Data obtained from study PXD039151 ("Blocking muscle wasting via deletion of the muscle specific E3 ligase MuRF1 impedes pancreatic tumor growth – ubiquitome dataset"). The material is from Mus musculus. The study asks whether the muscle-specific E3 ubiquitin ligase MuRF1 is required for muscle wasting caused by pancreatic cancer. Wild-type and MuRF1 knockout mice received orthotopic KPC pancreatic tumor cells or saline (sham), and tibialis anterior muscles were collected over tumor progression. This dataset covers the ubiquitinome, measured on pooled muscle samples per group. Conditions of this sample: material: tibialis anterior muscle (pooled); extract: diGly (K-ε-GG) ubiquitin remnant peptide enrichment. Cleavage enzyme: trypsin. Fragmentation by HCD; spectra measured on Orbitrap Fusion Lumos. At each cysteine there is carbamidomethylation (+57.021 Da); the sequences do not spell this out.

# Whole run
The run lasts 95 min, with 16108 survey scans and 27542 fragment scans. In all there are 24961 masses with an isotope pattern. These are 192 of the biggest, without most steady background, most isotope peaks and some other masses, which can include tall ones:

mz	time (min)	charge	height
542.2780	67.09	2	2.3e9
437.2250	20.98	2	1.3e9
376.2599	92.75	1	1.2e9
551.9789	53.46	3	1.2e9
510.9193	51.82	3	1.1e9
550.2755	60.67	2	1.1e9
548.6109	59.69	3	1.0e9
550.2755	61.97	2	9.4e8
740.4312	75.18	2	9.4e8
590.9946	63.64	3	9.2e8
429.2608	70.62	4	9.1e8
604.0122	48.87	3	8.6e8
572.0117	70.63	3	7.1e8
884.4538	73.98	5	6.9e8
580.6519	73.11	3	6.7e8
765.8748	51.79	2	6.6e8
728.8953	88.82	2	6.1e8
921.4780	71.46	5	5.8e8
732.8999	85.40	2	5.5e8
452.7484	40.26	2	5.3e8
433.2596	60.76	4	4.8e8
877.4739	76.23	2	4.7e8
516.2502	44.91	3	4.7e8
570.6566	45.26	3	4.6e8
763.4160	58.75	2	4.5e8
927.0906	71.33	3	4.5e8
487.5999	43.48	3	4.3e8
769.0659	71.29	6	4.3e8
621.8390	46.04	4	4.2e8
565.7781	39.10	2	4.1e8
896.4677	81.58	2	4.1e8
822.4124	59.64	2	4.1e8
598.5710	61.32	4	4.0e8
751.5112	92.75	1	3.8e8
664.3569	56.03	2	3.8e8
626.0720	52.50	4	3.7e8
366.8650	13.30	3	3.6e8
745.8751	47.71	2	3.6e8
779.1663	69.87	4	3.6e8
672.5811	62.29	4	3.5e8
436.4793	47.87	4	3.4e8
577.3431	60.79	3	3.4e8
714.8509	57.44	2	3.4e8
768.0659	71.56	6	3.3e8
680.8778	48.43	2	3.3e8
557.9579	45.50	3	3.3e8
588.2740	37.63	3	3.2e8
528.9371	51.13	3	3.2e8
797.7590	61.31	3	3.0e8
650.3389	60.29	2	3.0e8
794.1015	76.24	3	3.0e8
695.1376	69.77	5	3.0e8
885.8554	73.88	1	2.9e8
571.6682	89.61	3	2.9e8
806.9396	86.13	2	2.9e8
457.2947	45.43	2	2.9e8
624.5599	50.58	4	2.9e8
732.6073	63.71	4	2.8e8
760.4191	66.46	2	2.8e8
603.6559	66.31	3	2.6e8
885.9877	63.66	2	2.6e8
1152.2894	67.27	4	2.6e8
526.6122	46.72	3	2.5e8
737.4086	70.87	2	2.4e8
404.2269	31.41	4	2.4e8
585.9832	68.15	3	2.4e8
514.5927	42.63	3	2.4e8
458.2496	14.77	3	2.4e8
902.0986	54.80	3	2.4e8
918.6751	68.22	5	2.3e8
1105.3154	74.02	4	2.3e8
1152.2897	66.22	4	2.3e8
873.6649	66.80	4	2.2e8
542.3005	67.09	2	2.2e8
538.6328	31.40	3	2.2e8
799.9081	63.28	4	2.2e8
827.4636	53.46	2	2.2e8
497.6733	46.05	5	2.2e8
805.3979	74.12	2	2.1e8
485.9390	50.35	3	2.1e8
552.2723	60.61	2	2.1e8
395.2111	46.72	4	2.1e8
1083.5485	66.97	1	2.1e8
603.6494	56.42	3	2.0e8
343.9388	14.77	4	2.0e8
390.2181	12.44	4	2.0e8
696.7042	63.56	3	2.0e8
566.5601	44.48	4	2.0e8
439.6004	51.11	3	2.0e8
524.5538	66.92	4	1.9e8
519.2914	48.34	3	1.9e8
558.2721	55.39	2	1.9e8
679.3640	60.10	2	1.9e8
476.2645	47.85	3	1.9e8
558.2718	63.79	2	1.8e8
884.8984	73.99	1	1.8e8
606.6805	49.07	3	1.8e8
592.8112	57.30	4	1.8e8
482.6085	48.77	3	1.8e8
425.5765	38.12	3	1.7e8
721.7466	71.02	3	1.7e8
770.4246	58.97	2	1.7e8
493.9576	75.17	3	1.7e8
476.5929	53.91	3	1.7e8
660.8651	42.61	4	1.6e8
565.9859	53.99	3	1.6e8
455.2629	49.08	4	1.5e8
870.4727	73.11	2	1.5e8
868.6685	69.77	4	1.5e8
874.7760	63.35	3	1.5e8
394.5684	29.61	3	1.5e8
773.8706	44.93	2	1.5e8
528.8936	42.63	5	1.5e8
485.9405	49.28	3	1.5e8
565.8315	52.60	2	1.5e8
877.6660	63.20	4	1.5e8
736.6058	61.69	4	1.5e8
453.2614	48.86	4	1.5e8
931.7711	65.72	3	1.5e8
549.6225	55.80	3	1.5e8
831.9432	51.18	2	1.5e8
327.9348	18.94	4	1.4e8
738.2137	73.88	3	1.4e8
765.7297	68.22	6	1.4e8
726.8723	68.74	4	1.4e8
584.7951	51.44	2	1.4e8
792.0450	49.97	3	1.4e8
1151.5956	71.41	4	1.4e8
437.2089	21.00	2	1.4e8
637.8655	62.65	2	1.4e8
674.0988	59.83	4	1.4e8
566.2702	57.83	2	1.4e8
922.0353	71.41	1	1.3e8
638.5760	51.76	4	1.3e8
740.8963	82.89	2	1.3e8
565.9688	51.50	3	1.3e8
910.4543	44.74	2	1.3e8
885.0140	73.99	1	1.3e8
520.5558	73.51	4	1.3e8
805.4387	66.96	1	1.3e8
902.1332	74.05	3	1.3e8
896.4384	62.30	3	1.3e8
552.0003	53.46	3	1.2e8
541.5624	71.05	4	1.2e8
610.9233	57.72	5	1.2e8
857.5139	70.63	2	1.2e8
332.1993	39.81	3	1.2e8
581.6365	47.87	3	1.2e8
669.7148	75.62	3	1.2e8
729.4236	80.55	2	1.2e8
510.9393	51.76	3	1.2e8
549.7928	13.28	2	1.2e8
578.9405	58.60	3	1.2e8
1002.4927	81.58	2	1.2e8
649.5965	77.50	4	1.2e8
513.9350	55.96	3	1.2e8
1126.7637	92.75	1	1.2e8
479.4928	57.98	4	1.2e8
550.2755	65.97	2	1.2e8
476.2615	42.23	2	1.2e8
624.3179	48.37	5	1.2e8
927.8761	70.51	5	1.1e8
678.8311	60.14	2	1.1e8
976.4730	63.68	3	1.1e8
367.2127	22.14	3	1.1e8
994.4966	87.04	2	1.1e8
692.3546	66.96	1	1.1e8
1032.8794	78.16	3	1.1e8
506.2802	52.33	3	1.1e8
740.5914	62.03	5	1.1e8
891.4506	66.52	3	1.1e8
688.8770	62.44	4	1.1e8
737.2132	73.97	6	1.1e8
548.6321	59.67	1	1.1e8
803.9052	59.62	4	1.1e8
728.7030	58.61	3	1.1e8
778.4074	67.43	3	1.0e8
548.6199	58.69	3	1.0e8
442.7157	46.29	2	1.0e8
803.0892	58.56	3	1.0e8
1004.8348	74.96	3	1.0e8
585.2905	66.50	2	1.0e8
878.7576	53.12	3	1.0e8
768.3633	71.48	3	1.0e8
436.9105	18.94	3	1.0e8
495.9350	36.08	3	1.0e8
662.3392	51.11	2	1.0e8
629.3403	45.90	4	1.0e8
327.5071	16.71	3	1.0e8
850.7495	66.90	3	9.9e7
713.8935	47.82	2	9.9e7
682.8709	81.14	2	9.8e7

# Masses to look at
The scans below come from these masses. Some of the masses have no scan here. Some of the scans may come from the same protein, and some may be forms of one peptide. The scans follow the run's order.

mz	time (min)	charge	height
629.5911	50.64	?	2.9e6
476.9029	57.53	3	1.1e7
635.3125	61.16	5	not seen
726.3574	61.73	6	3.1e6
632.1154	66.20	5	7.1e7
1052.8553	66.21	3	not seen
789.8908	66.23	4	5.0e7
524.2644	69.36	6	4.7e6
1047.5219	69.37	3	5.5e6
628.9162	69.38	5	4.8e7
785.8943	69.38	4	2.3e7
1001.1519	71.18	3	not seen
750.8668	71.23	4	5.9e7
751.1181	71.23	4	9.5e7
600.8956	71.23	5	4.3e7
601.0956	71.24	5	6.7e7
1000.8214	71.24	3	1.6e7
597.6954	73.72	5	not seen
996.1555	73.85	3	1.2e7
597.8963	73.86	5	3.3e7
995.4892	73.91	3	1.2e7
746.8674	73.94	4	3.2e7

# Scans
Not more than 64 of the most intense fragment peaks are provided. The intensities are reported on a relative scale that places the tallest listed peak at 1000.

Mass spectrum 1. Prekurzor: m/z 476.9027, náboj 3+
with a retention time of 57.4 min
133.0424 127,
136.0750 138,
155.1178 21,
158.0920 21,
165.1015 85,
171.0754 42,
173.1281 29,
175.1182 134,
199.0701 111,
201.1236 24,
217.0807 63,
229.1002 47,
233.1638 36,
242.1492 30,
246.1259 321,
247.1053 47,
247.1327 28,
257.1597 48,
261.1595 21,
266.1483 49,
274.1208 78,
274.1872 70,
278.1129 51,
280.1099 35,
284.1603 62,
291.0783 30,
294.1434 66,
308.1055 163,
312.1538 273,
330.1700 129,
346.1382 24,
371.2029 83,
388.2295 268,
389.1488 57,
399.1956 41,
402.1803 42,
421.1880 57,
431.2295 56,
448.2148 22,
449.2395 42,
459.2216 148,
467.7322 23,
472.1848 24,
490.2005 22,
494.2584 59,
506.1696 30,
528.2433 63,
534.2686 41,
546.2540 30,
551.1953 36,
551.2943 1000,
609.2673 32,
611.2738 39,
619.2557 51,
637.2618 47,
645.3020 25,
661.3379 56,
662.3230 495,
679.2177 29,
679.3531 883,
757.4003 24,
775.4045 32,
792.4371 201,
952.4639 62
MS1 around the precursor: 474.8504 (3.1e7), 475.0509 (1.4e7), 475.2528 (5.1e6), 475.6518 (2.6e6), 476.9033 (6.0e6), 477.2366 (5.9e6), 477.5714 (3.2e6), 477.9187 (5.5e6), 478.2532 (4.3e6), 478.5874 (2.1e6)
Fragment annotation: 551.29 [y4+], 679.35 [y5+], 662.32 [y5-NH3+], 246.13 [internal-CI-CO], 312.15 [b3-H2O+], 388.23 [y3+], 792.44 [y6+], 308.11 [internal-FC], 459.22 [b4-H2O+], 136.08 [Y immonium], 175.12 [y1+], 330.17 [b3+], 133.04 [C(cam) immonium], 199.07 [b2-H2O+], 371.20 [y3-NH3+], 274.12 [internal-CI], 274.19 [y2+], 217.08 [b2+], 952.46 [y7+], 421.19 [internal-IFC], 619.26 [b5-H2O+], 278.11 [internal-YN], 257.16 [y2-NH3+], 637.26 [b5+], 402.18 [internal-CIQ], 534.27 [y4-NH3+], 233.16 [internal-IF-CO], 280.11 [internal-FC-CO], 775.40 [y6-NH3+], 609.27 [a5+], 242.15 [internal-IQ], 173.13 [internal-SI-CO], 201.12 [internal-SI], 261.16 [internal-IF], 158.09 [y1-NH3+]
Sequence: ESIFCIQYNVR, firm
From: Myosin-4 (Myh4, Q5SX39) (or a close relative)

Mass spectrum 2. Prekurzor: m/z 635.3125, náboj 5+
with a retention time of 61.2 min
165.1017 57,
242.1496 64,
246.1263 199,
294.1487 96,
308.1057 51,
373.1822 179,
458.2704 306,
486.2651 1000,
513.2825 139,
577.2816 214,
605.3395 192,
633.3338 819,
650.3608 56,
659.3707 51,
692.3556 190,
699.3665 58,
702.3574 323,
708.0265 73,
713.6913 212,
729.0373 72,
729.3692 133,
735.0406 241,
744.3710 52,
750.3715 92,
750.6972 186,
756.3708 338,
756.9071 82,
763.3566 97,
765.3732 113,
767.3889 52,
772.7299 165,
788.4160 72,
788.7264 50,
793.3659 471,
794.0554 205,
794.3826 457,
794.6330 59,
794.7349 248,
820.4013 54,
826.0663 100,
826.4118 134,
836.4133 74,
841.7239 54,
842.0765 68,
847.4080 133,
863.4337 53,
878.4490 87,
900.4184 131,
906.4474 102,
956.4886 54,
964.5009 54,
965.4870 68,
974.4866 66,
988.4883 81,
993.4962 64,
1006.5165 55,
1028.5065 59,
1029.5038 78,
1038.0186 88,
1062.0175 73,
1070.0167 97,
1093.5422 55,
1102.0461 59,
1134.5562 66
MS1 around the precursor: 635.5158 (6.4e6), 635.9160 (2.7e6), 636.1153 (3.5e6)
Fragment annotation: 486.27 [b4+], 633.33 [b5+], 793.37 [b6+], 794.38 [y18+++ isotope], 756.37 [y17+++], 458.27 [a4+], 577.28 [y4+], 713.69 [y16+++], 794.06 [y18+++], 605.34 [a5+], 373.18 [b3+], 513.28 [y4-CH4SO+], 847.41 [y19+++], 900.42 [y6+], 765.37 [a6+], 906.45 [b7+], 1070.02 [y16++], 763.36 [y5+], 294.15 [y2+], 1038.02 [y16-CH4SO++], 878.45 [a7+], 988.49 [y15++], 836.41 [y6-CH4SO+], 242.15 [internal-IQ], 1028.51 [y7+], 956.49 [y15-CH4SO++], 308.11 [internal-FC]
Sequence: RESIFCIQYNVRAFM[Oxidation]NVKHWPWM[Oxidation]K, firm
From: Myosin-4 (Myh4, Q5SX39) (or a close relative)

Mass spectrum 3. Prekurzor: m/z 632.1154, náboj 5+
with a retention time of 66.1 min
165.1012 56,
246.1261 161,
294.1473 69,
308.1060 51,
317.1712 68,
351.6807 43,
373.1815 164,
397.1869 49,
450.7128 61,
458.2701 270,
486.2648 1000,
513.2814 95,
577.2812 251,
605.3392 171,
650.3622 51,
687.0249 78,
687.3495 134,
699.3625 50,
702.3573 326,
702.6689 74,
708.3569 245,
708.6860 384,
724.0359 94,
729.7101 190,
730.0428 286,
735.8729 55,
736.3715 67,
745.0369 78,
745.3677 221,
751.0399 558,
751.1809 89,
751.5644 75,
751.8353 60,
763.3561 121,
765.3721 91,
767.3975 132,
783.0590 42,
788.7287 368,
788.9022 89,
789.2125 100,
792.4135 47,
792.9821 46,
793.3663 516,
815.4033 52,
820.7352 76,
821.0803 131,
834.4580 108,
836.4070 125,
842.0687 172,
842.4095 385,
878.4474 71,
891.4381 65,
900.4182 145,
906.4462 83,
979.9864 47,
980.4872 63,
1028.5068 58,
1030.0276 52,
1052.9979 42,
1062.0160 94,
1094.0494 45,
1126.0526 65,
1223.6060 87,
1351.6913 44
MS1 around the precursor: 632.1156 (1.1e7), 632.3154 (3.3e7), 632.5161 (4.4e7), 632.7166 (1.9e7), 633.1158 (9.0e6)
Compared with scan 2, this peptide measures about 15.99 Da lighter. Recurring here: that scan's b4+, b6+, b7+, y2+, y4+, y5+, y6+ and y7+. Moved by the same mass, divided by the ion's charge: scan 2's y15++ to 980.49, y16++ to 1062.02, y16+++ to 708.36, y17+++ to 751.04, y18+++ to 788.73.
Fragment annotation: 486.26 [b4+], 751.04 [y17+++], 793.37 [b6+], 842.41 [y19+++ isotope], 708.69 [y16+++ isotope], 788.73 [y18+++], 458.27 [a4+], 577.28 [y4+], 708.36 [y16+++], 842.07 [y19+++], 373.18 [b3+], 900.42 [y6+], 763.36 [y5+], 513.28 [y4-CH4SO+], 1062.02 [y16++], 765.37 [a6+], 906.45 [b7+], 878.45 [a7+], 294.15 [y2+], 317.17 [b5++], 1126.05 [y17++], 980.49 [y15++], 450.71 [y6++], 1028.51 [y7+], 1030.03 [y16-CH4SO++], 308.11 [internal-FC], 699.36 [y5-CH4SO+], 397.19 [b6++], 1094.05 [y17-CH4SO++]
Sequence: RESIFCIQYNVRAFMNVKHWPWM[Oxidation]K, firm
From: Myosin-4 (Myh4, Q5SX39) (or a close relative)

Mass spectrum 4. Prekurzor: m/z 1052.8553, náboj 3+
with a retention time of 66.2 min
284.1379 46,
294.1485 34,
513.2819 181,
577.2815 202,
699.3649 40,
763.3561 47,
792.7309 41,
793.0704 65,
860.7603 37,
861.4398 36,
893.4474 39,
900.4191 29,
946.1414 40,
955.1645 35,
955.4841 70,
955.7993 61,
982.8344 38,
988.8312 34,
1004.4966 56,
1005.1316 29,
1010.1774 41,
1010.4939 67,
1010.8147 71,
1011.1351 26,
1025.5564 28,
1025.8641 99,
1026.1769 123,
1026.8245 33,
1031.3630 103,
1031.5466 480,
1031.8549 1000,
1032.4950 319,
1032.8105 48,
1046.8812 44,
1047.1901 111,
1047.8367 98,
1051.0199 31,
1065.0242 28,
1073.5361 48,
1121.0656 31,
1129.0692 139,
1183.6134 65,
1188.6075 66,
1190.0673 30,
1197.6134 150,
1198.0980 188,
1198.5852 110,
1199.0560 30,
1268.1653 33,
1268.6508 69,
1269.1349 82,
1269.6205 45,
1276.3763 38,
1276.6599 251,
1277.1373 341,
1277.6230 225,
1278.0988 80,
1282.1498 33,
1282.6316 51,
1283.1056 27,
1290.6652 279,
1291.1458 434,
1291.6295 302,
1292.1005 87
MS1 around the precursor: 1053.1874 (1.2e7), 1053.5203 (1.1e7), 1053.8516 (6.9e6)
The same neutral mass as scan 3, in a different charge state and at about the same time. Shared peaks include scan 3's y2+, y4+, y5+ and y6+.
Fragment annotation: 577.28 [y4+], 513.28 [y4-CH4SO+], 1197.61 [b19++], 1129.07 [b18++], 1047.19 [precursor-NH3+++], 1188.61 [b19-H2O++], 763.36 [y5+], 699.36 [y5-CH4SO+], 294.15 [y2+], 900.42 [y6+], 1065.02 [b17++]
Sequence: RESIFCIQYNVRAFMNVKHWPWM[Oxidation]K, tentative
From: Myosin-4 (Myh4, Q5SX39) (or a close relative), if the peptide is right

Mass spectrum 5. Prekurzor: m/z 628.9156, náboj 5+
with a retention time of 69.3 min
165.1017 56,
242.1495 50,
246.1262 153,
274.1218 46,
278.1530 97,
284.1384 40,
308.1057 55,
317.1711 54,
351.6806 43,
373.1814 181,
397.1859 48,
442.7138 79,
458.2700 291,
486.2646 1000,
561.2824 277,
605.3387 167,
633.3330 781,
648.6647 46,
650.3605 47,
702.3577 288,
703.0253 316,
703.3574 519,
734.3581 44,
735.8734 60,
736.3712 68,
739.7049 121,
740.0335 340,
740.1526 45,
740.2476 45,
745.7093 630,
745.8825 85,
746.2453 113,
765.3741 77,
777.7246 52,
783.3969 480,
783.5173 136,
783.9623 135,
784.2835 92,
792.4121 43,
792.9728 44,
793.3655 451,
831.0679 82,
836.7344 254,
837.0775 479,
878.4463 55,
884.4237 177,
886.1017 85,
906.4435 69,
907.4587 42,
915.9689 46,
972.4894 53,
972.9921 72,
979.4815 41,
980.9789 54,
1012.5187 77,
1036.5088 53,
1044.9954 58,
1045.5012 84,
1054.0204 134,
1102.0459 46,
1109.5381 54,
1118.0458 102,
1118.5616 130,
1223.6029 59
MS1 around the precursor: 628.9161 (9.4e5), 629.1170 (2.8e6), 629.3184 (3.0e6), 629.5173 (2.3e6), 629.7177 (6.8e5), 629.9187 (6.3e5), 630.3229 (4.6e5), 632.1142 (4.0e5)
Against scan 3, this peptide measures about 16.00 Da lighter. Shared peaks include that scan's b3+, b4+, b5++, b6+, b6++ and b7+. Shifted by that mass, divided by the ion's charge: scan 3's y2+ to 278.15, y4+ to 561.28, y6+ to 884.42, y6++ to 442.71, y7+ to 1012.52.
Fragment annotation: 486.26 [b4+], 633.33 [b5+], 745.71 [y17+++], 703.36 [y16+++ isotope], 783.40 [y18+++], 793.37 [b6+], 703.03 [y16+++], 458.27 [a4+], 561.28 [y4+], 836.73 [y19+++], 373.18 [b3+], 884.42 [y6+], 605.34 [a5+], 246.13 [internal-CI-CO], 1054.02 [y16++], 1118.05 [y17++], 278.15 [y2+], 1045.50 [y16-NH3++], 442.71 [y6++], 1012.52 [y7+], 972.99 [y15++ isotope], 906.44 [b7+], 878.45 [a7+], 308.11 [internal-FC], 1109.54 [y17-NH3++], 317.17 [b5++], 972.49 [y15++], 242.15 [internal-IQ], 397.19 [b6++], 274.12 [internal-CI], 648.66 [y15+++], 284.14 [internal-WP]
Sequence: RESIFCIQYNVRAFMNVKHWPWMK, good
From: Myosin-4 (Myh4, Q5SX39) (or a close relative)

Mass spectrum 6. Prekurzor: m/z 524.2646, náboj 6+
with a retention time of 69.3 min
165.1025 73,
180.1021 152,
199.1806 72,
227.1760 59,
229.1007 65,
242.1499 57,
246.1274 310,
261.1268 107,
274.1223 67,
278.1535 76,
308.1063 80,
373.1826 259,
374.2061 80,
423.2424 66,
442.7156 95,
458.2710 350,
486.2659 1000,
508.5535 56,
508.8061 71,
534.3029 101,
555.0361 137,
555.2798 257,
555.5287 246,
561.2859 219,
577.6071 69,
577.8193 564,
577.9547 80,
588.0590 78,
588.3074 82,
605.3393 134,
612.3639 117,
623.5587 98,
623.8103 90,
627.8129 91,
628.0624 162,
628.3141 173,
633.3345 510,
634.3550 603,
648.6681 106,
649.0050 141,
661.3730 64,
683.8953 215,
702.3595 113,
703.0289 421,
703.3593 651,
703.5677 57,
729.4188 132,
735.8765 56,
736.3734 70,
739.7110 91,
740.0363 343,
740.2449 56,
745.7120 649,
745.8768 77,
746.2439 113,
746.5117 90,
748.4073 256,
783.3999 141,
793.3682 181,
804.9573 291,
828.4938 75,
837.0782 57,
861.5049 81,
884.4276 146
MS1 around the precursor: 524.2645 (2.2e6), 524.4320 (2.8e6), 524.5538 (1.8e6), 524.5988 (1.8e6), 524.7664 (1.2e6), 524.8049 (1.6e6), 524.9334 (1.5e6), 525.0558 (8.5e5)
Same neutral mass as scan 5, at another charge and at about the same time. Recurring here: scan 5's y2+, y4+, y6+, y6++, y15+++, y16+++, y17+++ and y18+++.
Fragment annotation: 486.27 [b4+], 703.36 [y16+++ isotope], 745.71 [y17+++], 633.33 [b5+], 703.03 [y16+++], 458.27 [a4+], 373.18 [b3+], 561.29 [y4+], 793.37 [b6+], 884.43 [y6+], 783.40 [y18+++], 649.01 [y15+++ isotope], 605.34 [a5+], 261.13 [y2-NH3+], 648.67 [y15+++], 442.72 [y6++], 278.15 [y2+]
Sequence: RESIFCIQYNVRAFMNVKHWPWMK, good
From: Myosin-4 (Myh4, Q5SX39) (or a close relative)

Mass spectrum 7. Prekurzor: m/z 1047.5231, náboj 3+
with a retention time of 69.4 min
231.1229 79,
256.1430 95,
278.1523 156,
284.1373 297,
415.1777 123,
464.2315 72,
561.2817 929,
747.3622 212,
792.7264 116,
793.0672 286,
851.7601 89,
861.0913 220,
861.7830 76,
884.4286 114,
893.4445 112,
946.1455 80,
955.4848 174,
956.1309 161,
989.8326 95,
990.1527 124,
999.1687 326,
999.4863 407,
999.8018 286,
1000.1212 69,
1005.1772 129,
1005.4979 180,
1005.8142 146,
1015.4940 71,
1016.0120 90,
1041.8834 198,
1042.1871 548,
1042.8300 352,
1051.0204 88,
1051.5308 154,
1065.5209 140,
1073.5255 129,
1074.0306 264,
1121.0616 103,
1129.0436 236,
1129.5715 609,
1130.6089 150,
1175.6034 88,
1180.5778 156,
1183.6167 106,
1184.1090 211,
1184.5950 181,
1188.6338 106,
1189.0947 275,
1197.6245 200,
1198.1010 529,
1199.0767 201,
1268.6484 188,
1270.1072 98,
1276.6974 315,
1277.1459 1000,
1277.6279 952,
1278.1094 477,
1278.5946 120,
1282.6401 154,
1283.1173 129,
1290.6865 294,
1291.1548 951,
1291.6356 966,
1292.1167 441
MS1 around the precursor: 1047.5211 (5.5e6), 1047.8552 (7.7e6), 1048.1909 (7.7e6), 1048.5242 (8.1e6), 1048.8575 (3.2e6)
The same neutral mass as scan 6, at another charge and at about the same time. Shared peaks include that scan's y2+, y4+ and y6+.
Fragment annotation: 561.28 [y4+], 1189.09 [b19-NH3++], 747.36 [y5+], 1197.62 [b19++], 278.15 [y2+], 884.43 [y6+], 464.23 [y3+], 1015.49 [b16++]
Sequence: RESIFCIQYNVRAFMNVKHWPWMK, good
From: Myosin-4 (Myh4, Q5SX39) (or a close relative)

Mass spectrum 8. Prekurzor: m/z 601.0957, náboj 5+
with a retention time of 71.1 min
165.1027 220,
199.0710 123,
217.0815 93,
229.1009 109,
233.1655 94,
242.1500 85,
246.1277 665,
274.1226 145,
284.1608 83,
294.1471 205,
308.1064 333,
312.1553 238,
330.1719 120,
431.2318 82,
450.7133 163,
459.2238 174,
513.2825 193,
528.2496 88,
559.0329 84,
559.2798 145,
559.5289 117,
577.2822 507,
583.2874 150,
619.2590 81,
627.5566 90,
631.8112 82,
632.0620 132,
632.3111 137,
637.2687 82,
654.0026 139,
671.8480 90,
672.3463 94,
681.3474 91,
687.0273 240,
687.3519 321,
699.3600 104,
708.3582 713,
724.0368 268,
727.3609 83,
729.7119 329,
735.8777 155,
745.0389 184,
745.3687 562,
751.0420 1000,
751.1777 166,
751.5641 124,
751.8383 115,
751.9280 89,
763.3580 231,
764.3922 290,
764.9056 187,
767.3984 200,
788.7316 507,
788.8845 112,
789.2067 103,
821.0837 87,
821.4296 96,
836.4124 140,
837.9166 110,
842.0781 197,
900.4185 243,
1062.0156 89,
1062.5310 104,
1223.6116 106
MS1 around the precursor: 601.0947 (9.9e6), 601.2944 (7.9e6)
Fragment annotation: 751.04 [y17+++], 708.36 [y16+++], 788.73 [y18+++], 577.28 [y4+], 900.42 [y6+], 312.16 [b3-H2O+], 763.36 [y5+], 294.15 [y2+], 842.08 [y19+++], 513.28 [y4-CH4SO+], 459.22 [b4-H2O+], 450.71 [y6++], 654.00 [y15+++], 199.07 [b2-H2O+], 330.17 [b3+], 699.36 [y5-CH4SO+], 217.08 [b2+], 1062.02 [y16++], 637.27 [b5+], 619.26 [b5-H2O+]
Sequence: ESIFCIQYNVRAFMNVKHWPWM[Oxidation]K via the M+1 peak, good
From: Myosin-4 (Myh4, Q5SX39) (or a close relative)

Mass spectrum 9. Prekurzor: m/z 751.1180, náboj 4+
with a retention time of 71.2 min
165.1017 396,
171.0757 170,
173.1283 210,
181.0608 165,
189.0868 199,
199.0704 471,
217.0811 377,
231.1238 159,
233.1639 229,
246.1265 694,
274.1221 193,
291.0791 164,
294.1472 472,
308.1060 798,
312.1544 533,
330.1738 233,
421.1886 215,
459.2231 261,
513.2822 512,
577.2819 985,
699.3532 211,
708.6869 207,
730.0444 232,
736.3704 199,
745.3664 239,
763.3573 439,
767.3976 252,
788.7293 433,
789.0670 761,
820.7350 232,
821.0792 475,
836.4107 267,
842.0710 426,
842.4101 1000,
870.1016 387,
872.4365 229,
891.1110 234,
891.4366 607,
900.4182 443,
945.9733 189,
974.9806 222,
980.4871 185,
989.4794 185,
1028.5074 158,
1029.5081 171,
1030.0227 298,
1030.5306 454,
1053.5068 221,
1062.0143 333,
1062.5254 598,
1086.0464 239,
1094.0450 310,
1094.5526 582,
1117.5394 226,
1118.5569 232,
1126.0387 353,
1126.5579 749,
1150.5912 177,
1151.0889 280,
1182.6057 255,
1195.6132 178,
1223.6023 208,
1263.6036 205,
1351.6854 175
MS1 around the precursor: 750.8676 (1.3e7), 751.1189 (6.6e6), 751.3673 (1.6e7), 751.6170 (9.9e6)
Fragment annotation: 842.41 [y19+++ isotope], 577.28 [y4+], 789.07 [y18+++ isotope], 1062.53 [y16++ isotope], 312.15 [b3-H2O+], 513.28 [y4-CH4SO+], 294.15 [y2+], 199.07 [b2-H2O+], 1030.53 [y16-CH4SO++ isotope], 900.42 [y6+], 763.36 [y5+], 788.73 [y18+++], 842.07 [y19+++], 217.08 [b2+], 1126.04 [y17++], 1062.01 [y16++], 1030.02 [y16-CH4SO++], 1151.09 [y18-CH4SO++ isotope], 459.22 [b4-H2O+], 1182.61 [y18++], 891.11 [y20+++], 1117.54 [y17-NH3++], 1053.51 [y16-NH3++], 421.19 [internal-IFC], 189.09 [a2+], 980.49 [y15++], 1150.59 [y18-CH4SO++], 1029.51 [y7+ isotope], 1028.51 [y7+]
Sequence: ESIFCIQYNVRAFMNVKHWPWM[Oxidation]K via the M+1 peak, good
From: Myosin-4 (Myh4, Q5SX39) (or a close relative)

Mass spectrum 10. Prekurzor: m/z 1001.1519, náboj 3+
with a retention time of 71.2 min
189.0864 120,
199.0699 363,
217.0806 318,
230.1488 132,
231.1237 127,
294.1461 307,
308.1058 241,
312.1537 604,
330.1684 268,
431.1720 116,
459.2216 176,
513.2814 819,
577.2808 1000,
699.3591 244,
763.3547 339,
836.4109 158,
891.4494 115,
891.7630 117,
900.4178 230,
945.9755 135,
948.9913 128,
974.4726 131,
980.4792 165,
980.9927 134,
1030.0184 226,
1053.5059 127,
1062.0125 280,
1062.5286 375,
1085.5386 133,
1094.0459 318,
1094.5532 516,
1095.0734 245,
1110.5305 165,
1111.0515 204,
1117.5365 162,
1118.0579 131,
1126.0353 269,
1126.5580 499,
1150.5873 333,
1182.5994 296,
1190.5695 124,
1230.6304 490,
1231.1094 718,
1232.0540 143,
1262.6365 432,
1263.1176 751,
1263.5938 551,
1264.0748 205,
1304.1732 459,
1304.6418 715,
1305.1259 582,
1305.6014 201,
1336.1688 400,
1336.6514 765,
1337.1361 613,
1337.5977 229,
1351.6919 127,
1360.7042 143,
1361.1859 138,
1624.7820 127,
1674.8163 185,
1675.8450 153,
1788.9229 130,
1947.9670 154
Against scan 3, the neutral mass is about 155.11 Da lighter. Shared peaks include that scan's y2+, y4+, y5+ and y6+.
Fragment annotation: 577.28 [y4+], 513.28 [y4-CH4SO+], 1336.65 [y20++], 1263.12 [y19++], 1231.11 [y19-CH4SO++], 1304.64 [y20-CH4SO++], 312.15 [b3-H2O+], 1094.55 [y17-CH4SO++], 1126.56 [y17++], 1062.53 [y16++], 199.07 [b2-H2O+], 763.35 [y5+], 217.08 [b2+], 294.15 [y2+], 330.17 [b3+], 900.42 [y6+], 1111.05 [b18-H2O++], 459.22 [b4-H2O+], 980.99 [y15++], 1118.06 [y17-NH3++], 948.99 [y15-CH4SO++], 189.09 [a2+]
Sequence: ESIFCIQYNVRAFMN[Deamidated]VKHWPWM[Oxidation]K, tentative / ESIFCIQYN[Deamidated]VRAFMNVKHWPWM[Oxidation]K, speculative / ESIFCIQ[Deamidated]YNVRAFMNVKHWPWM[Oxidation]K, speculative
From: Myosin-4 (Myh4, Q5SX39) (or a close relative)

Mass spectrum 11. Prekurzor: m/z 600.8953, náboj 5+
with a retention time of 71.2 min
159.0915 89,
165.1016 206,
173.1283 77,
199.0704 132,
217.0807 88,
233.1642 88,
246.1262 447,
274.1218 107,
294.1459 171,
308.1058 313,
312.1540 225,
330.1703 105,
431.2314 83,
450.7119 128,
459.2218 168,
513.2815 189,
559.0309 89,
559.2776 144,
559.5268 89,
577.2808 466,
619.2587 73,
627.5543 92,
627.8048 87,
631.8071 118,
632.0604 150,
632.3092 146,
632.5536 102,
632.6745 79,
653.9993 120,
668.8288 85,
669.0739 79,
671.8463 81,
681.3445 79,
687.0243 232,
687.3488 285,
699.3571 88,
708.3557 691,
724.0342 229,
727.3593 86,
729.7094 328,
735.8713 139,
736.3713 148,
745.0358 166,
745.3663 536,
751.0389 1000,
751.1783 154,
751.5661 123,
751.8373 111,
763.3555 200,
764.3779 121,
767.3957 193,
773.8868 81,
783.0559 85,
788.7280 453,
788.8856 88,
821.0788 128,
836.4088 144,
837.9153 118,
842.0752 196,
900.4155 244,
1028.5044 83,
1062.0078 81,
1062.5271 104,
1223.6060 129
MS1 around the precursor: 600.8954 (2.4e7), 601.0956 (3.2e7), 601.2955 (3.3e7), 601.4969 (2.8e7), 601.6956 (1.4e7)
Compared with scan 3, the neutral mass is about 156.10 Da lighter. The peaks in common include scan 3's y6+, y6++, y7+, y16++, y16+++, y17+++, y18+++ and y19+++. Moved by the same mass: that scan's b3+ to 217.08 (b2+ here), b4+ to 330.17 (b3+ here).
Fragment annotation: 751.04 [y17+++], 708.36 [y16+++], 577.28 [y4+], 788.73 [y18+++], 246.13 [internal-CI-CO], 308.11 [internal-FC], 900.42 [y6+], 312.15 [b3-H2O+], 763.36 [y5+], 842.08 [y19+++], 513.28 [y4-CH4SO+], 294.15 [y2+], 459.22 [b4-H2O+], 199.07 [b2-H2O+], 450.71 [y6++], 654.00 [y15+++], 274.12 [internal-CI], 330.17 [b3+], 159.09 [W immonium], 699.36 [y5-CH4SO+], 217.08 [b2+], 1028.50 [y7+], 1062.01 [y16++], 619.26 [b5-H2O+]
Sequence: ESIFCIQYNVRAFMNVKHWPWM[Oxidation]K, firm
From: Myosin-4 (Myh4, Q5SX39) (or a close relative)

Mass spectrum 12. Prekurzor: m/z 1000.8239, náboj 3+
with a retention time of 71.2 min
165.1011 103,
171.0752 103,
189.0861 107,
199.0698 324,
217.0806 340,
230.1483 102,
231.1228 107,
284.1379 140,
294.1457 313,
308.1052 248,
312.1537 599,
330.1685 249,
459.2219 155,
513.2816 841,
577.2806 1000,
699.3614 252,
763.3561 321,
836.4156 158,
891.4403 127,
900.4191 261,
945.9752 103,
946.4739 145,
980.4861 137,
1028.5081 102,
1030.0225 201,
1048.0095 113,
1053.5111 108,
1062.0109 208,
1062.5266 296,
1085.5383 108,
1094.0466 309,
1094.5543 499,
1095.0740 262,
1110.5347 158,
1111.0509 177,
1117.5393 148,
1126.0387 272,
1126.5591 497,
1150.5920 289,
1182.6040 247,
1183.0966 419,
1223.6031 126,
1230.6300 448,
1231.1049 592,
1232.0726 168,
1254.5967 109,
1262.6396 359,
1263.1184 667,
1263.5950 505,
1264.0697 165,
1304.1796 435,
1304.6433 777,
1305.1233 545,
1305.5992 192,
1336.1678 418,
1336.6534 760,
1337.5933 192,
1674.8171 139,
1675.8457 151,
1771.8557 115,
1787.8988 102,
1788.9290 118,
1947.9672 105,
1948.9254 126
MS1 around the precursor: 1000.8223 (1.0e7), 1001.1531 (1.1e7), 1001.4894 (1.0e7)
Same neutral mass as scan 11, at another charge and at about the same time. Recurring here: that scan's b2+, b3+, y2+, y4+, y5+, y6+, y7+ and y16++.
Fragment annotation: 577.28 [y4+], 513.28 [y4-CH4SO+], 312.15 [b3-H2O+], 1094.55 [y17-CH4SO++ isotope], 1183.10 [y18++ isotope], 1336.17 [y20++], 217.08 [b2+], 199.07 [b2-H2O+], 763.36 [y5+], 294.15 [y2+], 1094.05 [y17-CH4SO++], 1150.59 [y18-CH4SO++], 1126.04 [y17++], 900.42 [y6+], 699.36 [y5-CH4SO+], 330.17 [b3+], 1182.60 [y18++], 1062.01 [y16++], 1030.02 [y16-CH4SO++], 1111.05 [b18-NH3++], 836.42 [y6-CH4SO+], 1110.53 [y8-NH3+], 459.22 [b4-H2O+], 1117.54 [y17-NH3++], 980.49 [y15++], 1254.60 [b10+], 1053.51 [y16-NH3++], 189.09 [a2+], 1028.51 [y7+], 230.15 [y2-CH4SO+]
Sequence: ESIFCIQYNVRAFMNVKHWPWM[Oxidation]K, firm
From: Myosin-4 (Myh4, Q5SX39) (or a close relative)

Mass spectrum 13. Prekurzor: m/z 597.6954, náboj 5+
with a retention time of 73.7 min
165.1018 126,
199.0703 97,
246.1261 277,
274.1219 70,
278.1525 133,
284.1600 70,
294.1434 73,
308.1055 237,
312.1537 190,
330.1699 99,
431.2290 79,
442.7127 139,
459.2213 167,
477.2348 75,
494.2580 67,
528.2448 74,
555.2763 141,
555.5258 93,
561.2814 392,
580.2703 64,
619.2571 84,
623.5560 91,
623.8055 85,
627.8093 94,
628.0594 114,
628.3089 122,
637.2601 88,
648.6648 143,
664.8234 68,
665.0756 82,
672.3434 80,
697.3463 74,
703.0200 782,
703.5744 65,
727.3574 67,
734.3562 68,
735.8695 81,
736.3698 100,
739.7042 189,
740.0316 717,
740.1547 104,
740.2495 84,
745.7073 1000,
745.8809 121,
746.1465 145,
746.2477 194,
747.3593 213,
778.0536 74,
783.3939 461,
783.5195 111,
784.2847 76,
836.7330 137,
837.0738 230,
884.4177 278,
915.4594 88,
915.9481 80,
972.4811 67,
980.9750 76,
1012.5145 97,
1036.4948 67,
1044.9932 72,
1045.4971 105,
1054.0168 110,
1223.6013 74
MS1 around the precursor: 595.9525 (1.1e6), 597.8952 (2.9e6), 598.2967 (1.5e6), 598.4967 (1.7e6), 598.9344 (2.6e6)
Against scan 11, this peptide measures about 16.00 Da lighter. The peaks in common include scan 11's b3+. Moved by the same mass, divided by the ion's charge: that scan's y2+ to 278.15, y4+ to 561.28, y5+ to 747.36, y6+ to 884.42, y6++ to 442.71.
Fragment annotation: 745.71 [y17+++], 703.02 [y16+++], 783.39 [y18+++], 561.28 [y4+], 884.42 [y6+], 246.13 [internal-CI-CO], 308.11 [internal-FC], 837.07 [y19+++ isotope], 747.36 [y5+], 312.15 [b3-H2O+], 459.22 [b4-H2O+], 648.66 [y15+++], 442.71 [y6++], 836.73 [y19+++], 278.15 [y2+], 1054.02 [y16++], 1045.50 [y16-NH3++], 330.17 [b3+], 1012.51 [y7+], 199.07 [b2-H2O+], 637.26 [b5+], 915.46 [y14++], 619.26 [b5-H2O+], 477.23 [b4+], 274.12 [internal-CI], 972.48 [y15++]
Sequence: ESIFCIQYNVRAFMNVKHWPWMK, firm
From: Myosin-4 (Myh4, Q5SX39) (or a close relative)

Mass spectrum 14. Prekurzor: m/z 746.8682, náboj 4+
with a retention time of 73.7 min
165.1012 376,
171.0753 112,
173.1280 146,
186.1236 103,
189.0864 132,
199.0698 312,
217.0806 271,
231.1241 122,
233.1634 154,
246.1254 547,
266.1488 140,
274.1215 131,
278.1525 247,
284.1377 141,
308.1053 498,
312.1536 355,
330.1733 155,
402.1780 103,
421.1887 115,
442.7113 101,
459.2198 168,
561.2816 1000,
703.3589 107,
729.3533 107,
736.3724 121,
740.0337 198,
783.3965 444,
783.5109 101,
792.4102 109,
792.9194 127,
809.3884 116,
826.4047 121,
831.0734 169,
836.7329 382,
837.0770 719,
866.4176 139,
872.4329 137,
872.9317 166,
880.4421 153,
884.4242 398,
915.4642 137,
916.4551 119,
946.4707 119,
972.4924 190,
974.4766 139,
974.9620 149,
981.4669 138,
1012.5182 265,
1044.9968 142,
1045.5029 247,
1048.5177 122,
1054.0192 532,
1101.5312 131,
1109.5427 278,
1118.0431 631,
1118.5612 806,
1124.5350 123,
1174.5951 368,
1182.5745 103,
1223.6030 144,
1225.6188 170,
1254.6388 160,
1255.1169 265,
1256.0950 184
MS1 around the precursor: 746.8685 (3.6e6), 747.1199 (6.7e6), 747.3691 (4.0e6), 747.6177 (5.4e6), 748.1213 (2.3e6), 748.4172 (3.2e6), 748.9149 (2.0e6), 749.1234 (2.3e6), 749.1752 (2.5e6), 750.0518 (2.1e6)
Same neutral mass as scan 13, at another charge and at about the same time. Recurring here: scan 13's y6+, y6++, y7+, y14++, y15++, y16++, y18+++ and y19+++.
Fragment annotation: 561.28 [y4+], 1118.04 [y17++], 246.13 [internal-CI-CO], 1054.02 [y16++], 308.11 [internal-FC], 783.40 [y18+++], 884.42 [y6+], 836.73 [y19+++], 1174.60 [y18++], 312.15 [b3-H2O+], 199.07 [b2-H2O+], 1109.54 [y17-NH3++], 217.08 [b2+], 1012.52 [y7+], 278.15 [y2+], 1045.50 [y16-NH3++], 972.49 [y15++], 1225.62 [y9+], 459.22 [b4-H2O+], 284.14 [internal-WP], 915.46 [y14++], 189.09 [a2+], 274.12 [internal-CI], 421.19 [internal-IFC], 402.18 [internal-CIQ], 442.71 [y6++]
Sequence: ESIFCIQYNVRAFMNVKHWPWMK, firm
From: Myosin-4 (Myh4, Q5SX39) (or a close relative)

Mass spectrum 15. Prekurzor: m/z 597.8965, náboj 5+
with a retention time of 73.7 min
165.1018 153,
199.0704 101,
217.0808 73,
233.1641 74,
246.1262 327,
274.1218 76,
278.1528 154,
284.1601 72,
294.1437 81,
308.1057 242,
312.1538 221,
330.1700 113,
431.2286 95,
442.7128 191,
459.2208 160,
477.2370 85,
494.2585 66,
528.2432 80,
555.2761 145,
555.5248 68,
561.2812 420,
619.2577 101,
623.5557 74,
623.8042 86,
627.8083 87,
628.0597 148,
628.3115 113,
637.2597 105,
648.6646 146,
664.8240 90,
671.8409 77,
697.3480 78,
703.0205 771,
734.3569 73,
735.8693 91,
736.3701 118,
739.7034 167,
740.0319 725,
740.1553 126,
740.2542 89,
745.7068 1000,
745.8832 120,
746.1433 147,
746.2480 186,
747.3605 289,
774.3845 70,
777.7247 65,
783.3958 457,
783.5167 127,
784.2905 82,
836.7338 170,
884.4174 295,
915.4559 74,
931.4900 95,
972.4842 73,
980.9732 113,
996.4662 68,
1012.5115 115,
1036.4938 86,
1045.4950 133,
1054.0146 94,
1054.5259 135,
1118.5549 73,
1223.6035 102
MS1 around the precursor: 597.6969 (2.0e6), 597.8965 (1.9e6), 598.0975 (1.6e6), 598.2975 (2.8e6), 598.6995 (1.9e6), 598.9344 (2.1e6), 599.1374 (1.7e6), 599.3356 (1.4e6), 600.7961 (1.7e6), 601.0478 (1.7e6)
Fragment annotation: 745.71 [y17+++], 703.02 [y16+++], 783.40 [y18+++], 561.28 [y4+], 246.13 [internal-CI-CO], 884.42 [y6+], 747.36 [y5+], 308.11 [internal-FC], 312.15 [b3-H2O+], 442.71 [y6++], 836.73 [y19+++], 459.22 [b4-H2O+], 278.15 [y2+], 648.66 [y15+++], 1045.50 [y16-NH3++], 1012.51 [y7+], 330.17 [b3+], 637.26 [b5+], 199.07 [b2-H2O+], 619.26 [b5-H2O+], 1054.01 [y16++], 477.24 [b4+], 274.12 [internal-CI], 915.46 [y14++], 217.08 [b2+], 972.48 [y15++]
Sequence: ESIFCIQYNVRAFMNVKHWPWMK via the M+1 peak, good
From: Myosin-4 (Myh4, Q5SX39) (or a close relative)

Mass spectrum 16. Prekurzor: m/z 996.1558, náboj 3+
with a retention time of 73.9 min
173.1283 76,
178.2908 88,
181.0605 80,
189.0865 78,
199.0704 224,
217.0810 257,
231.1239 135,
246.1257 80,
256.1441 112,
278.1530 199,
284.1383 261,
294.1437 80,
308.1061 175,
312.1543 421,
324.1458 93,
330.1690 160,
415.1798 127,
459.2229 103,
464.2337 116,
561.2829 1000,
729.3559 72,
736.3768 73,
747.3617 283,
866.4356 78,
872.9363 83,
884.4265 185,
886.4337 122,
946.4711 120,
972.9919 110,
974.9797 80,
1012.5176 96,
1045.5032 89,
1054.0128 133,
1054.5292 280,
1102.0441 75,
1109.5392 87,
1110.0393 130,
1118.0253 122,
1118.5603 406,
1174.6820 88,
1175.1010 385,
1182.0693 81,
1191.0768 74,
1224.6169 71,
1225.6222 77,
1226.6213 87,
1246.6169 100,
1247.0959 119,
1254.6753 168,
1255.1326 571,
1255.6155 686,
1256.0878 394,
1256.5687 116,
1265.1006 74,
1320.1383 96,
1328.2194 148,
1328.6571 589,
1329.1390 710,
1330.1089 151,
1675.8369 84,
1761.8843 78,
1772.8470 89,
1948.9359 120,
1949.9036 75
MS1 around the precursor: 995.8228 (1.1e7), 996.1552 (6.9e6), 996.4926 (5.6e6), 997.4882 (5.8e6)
Fragment annotation: 561.28 [y4+], 1328.66 [y20++], 1255.13 [y19++], 312.15 [b3-H2O+], 1118.56 [y17++], 1175.10 [y18++], 747.36 [y5+], 1054.53 [y16++], 284.14 [internal-WP], 217.08 [b2+], 199.07 [b2-H2O+], 278.15 [y2+], 884.43 [y6+], 308.11 [internal-FC], 330.17 [b3+], 1110.04 [y17-NH3++], 415.18 [internal-PWM], 464.23 [y3+], 256.14 [internal-WP-CO], 972.99 [y15++], 459.22 [b4-H2O+], 1246.62 [y19-NH3++], 1012.52 [y7+], 1320.14 [y20-NH3++], 324.15 [internal-HW], 1226.62 [y9+], 189.09 [a2+], 866.44 [y13++]
Sequence: ESIFCIQYNVRAFMN[Deamidated]VKHWPWMK via the M+1 peak, fair / ESIFCIQYN[Deamidated]VRAFMNVKHWPWMK via the M+1 peak, speculative
From: Myosin-4 (Myh4, Q5SX39) (or a close relative)

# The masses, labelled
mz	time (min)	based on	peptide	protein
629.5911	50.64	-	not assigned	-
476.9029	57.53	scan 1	ESIFCIQYNVR	Myh4 (or a close relative)
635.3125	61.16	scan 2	RESIFCIQYNVRAFM[Oxidation]NVKHWPWM[Oxidation]K	Myh4 (or a close relative)
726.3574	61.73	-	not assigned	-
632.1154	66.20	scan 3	RESIFCIQYNVRAFMNVKHWPWM[Oxidation]K	Myh4 (or a close relative)
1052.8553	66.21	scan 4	RESIFCIQYNVRAFMNVKHWPWM[Oxidation]K (uncertain)	Myh4 (or a close relative), if the peptide is right
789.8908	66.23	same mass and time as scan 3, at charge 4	RESIFCIQYNVRAFMNVKHWPWM[Oxidation]K	Myh4 (or a close relative)
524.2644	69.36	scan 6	RESIFCIQYNVRAFMNVKHWPWMK	Myh4 (or a close relative)
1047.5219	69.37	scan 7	RESIFCIQYNVRAFMNVKHWPWMK	Myh4 (or a close relative)
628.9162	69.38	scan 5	RESIFCIQYNVRAFMNVKHWPWMK	Myh4 (or a close relative)
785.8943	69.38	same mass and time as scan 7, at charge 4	RESIFCIQYNVRAFMNVKHWPWMK	Myh4 (or a close relative)
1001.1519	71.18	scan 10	ESIFCIQYNVRAFMN[Deamidated]VKHWPWM[Oxidation]K (uncertain)	Myh4 (or a close relative)
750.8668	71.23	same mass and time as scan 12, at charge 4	ESIFCIQYNVRAFMNVKHWPWM[Oxidation]K	Myh4 (or a close relative)
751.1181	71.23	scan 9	ESIFCIQYNVRAFMNVKHWPWM[Oxidation]K via the M+1 peak	Myh4 (or a close relative)
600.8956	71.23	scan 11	ESIFCIQYNVRAFMNVKHWPWM[Oxidation]K	Myh4 (or a close relative)
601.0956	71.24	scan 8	ESIFCIQYNVRAFMNVKHWPWM[Oxidation]K via the M+1 peak	Myh4 (or a close relative)
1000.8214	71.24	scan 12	ESIFCIQYNVRAFMNVKHWPWM[Oxidation]K	Myh4 (or a close relative)
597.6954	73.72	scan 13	ESIFCIQYNVRAFMNVKHWPWMK	Myh4 (or a close relative)
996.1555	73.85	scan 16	ESIFCIQYNVRAFMN[Deamidated]VKHWPWMK via the M+1 peak (uncertain)	Myh4 (or a close relative)
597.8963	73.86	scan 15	ESIFCIQYNVRAFMNVKHWPWMK via the M+1 peak	Myh4 (or a close relative)
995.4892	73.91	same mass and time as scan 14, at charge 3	ESIFCIQYNVRAFMNVKHWPWMK	Myh4 (or a close relative)
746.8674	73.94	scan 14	ESIFCIQYNVRAFMNVKHWPWMK	Myh4 (or a close relative)

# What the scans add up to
- Scans 1, 2, 3, 5, 6, 7, 8, 9, 10, 11, 12, 13, 14, 15 and 16: 3 peptides of Myosin-4 (Myh4, Q5SX39). These scans cover residues 812-835 of its 1939 residues. Each could also come from a close relative. Scan 4 may belong here too.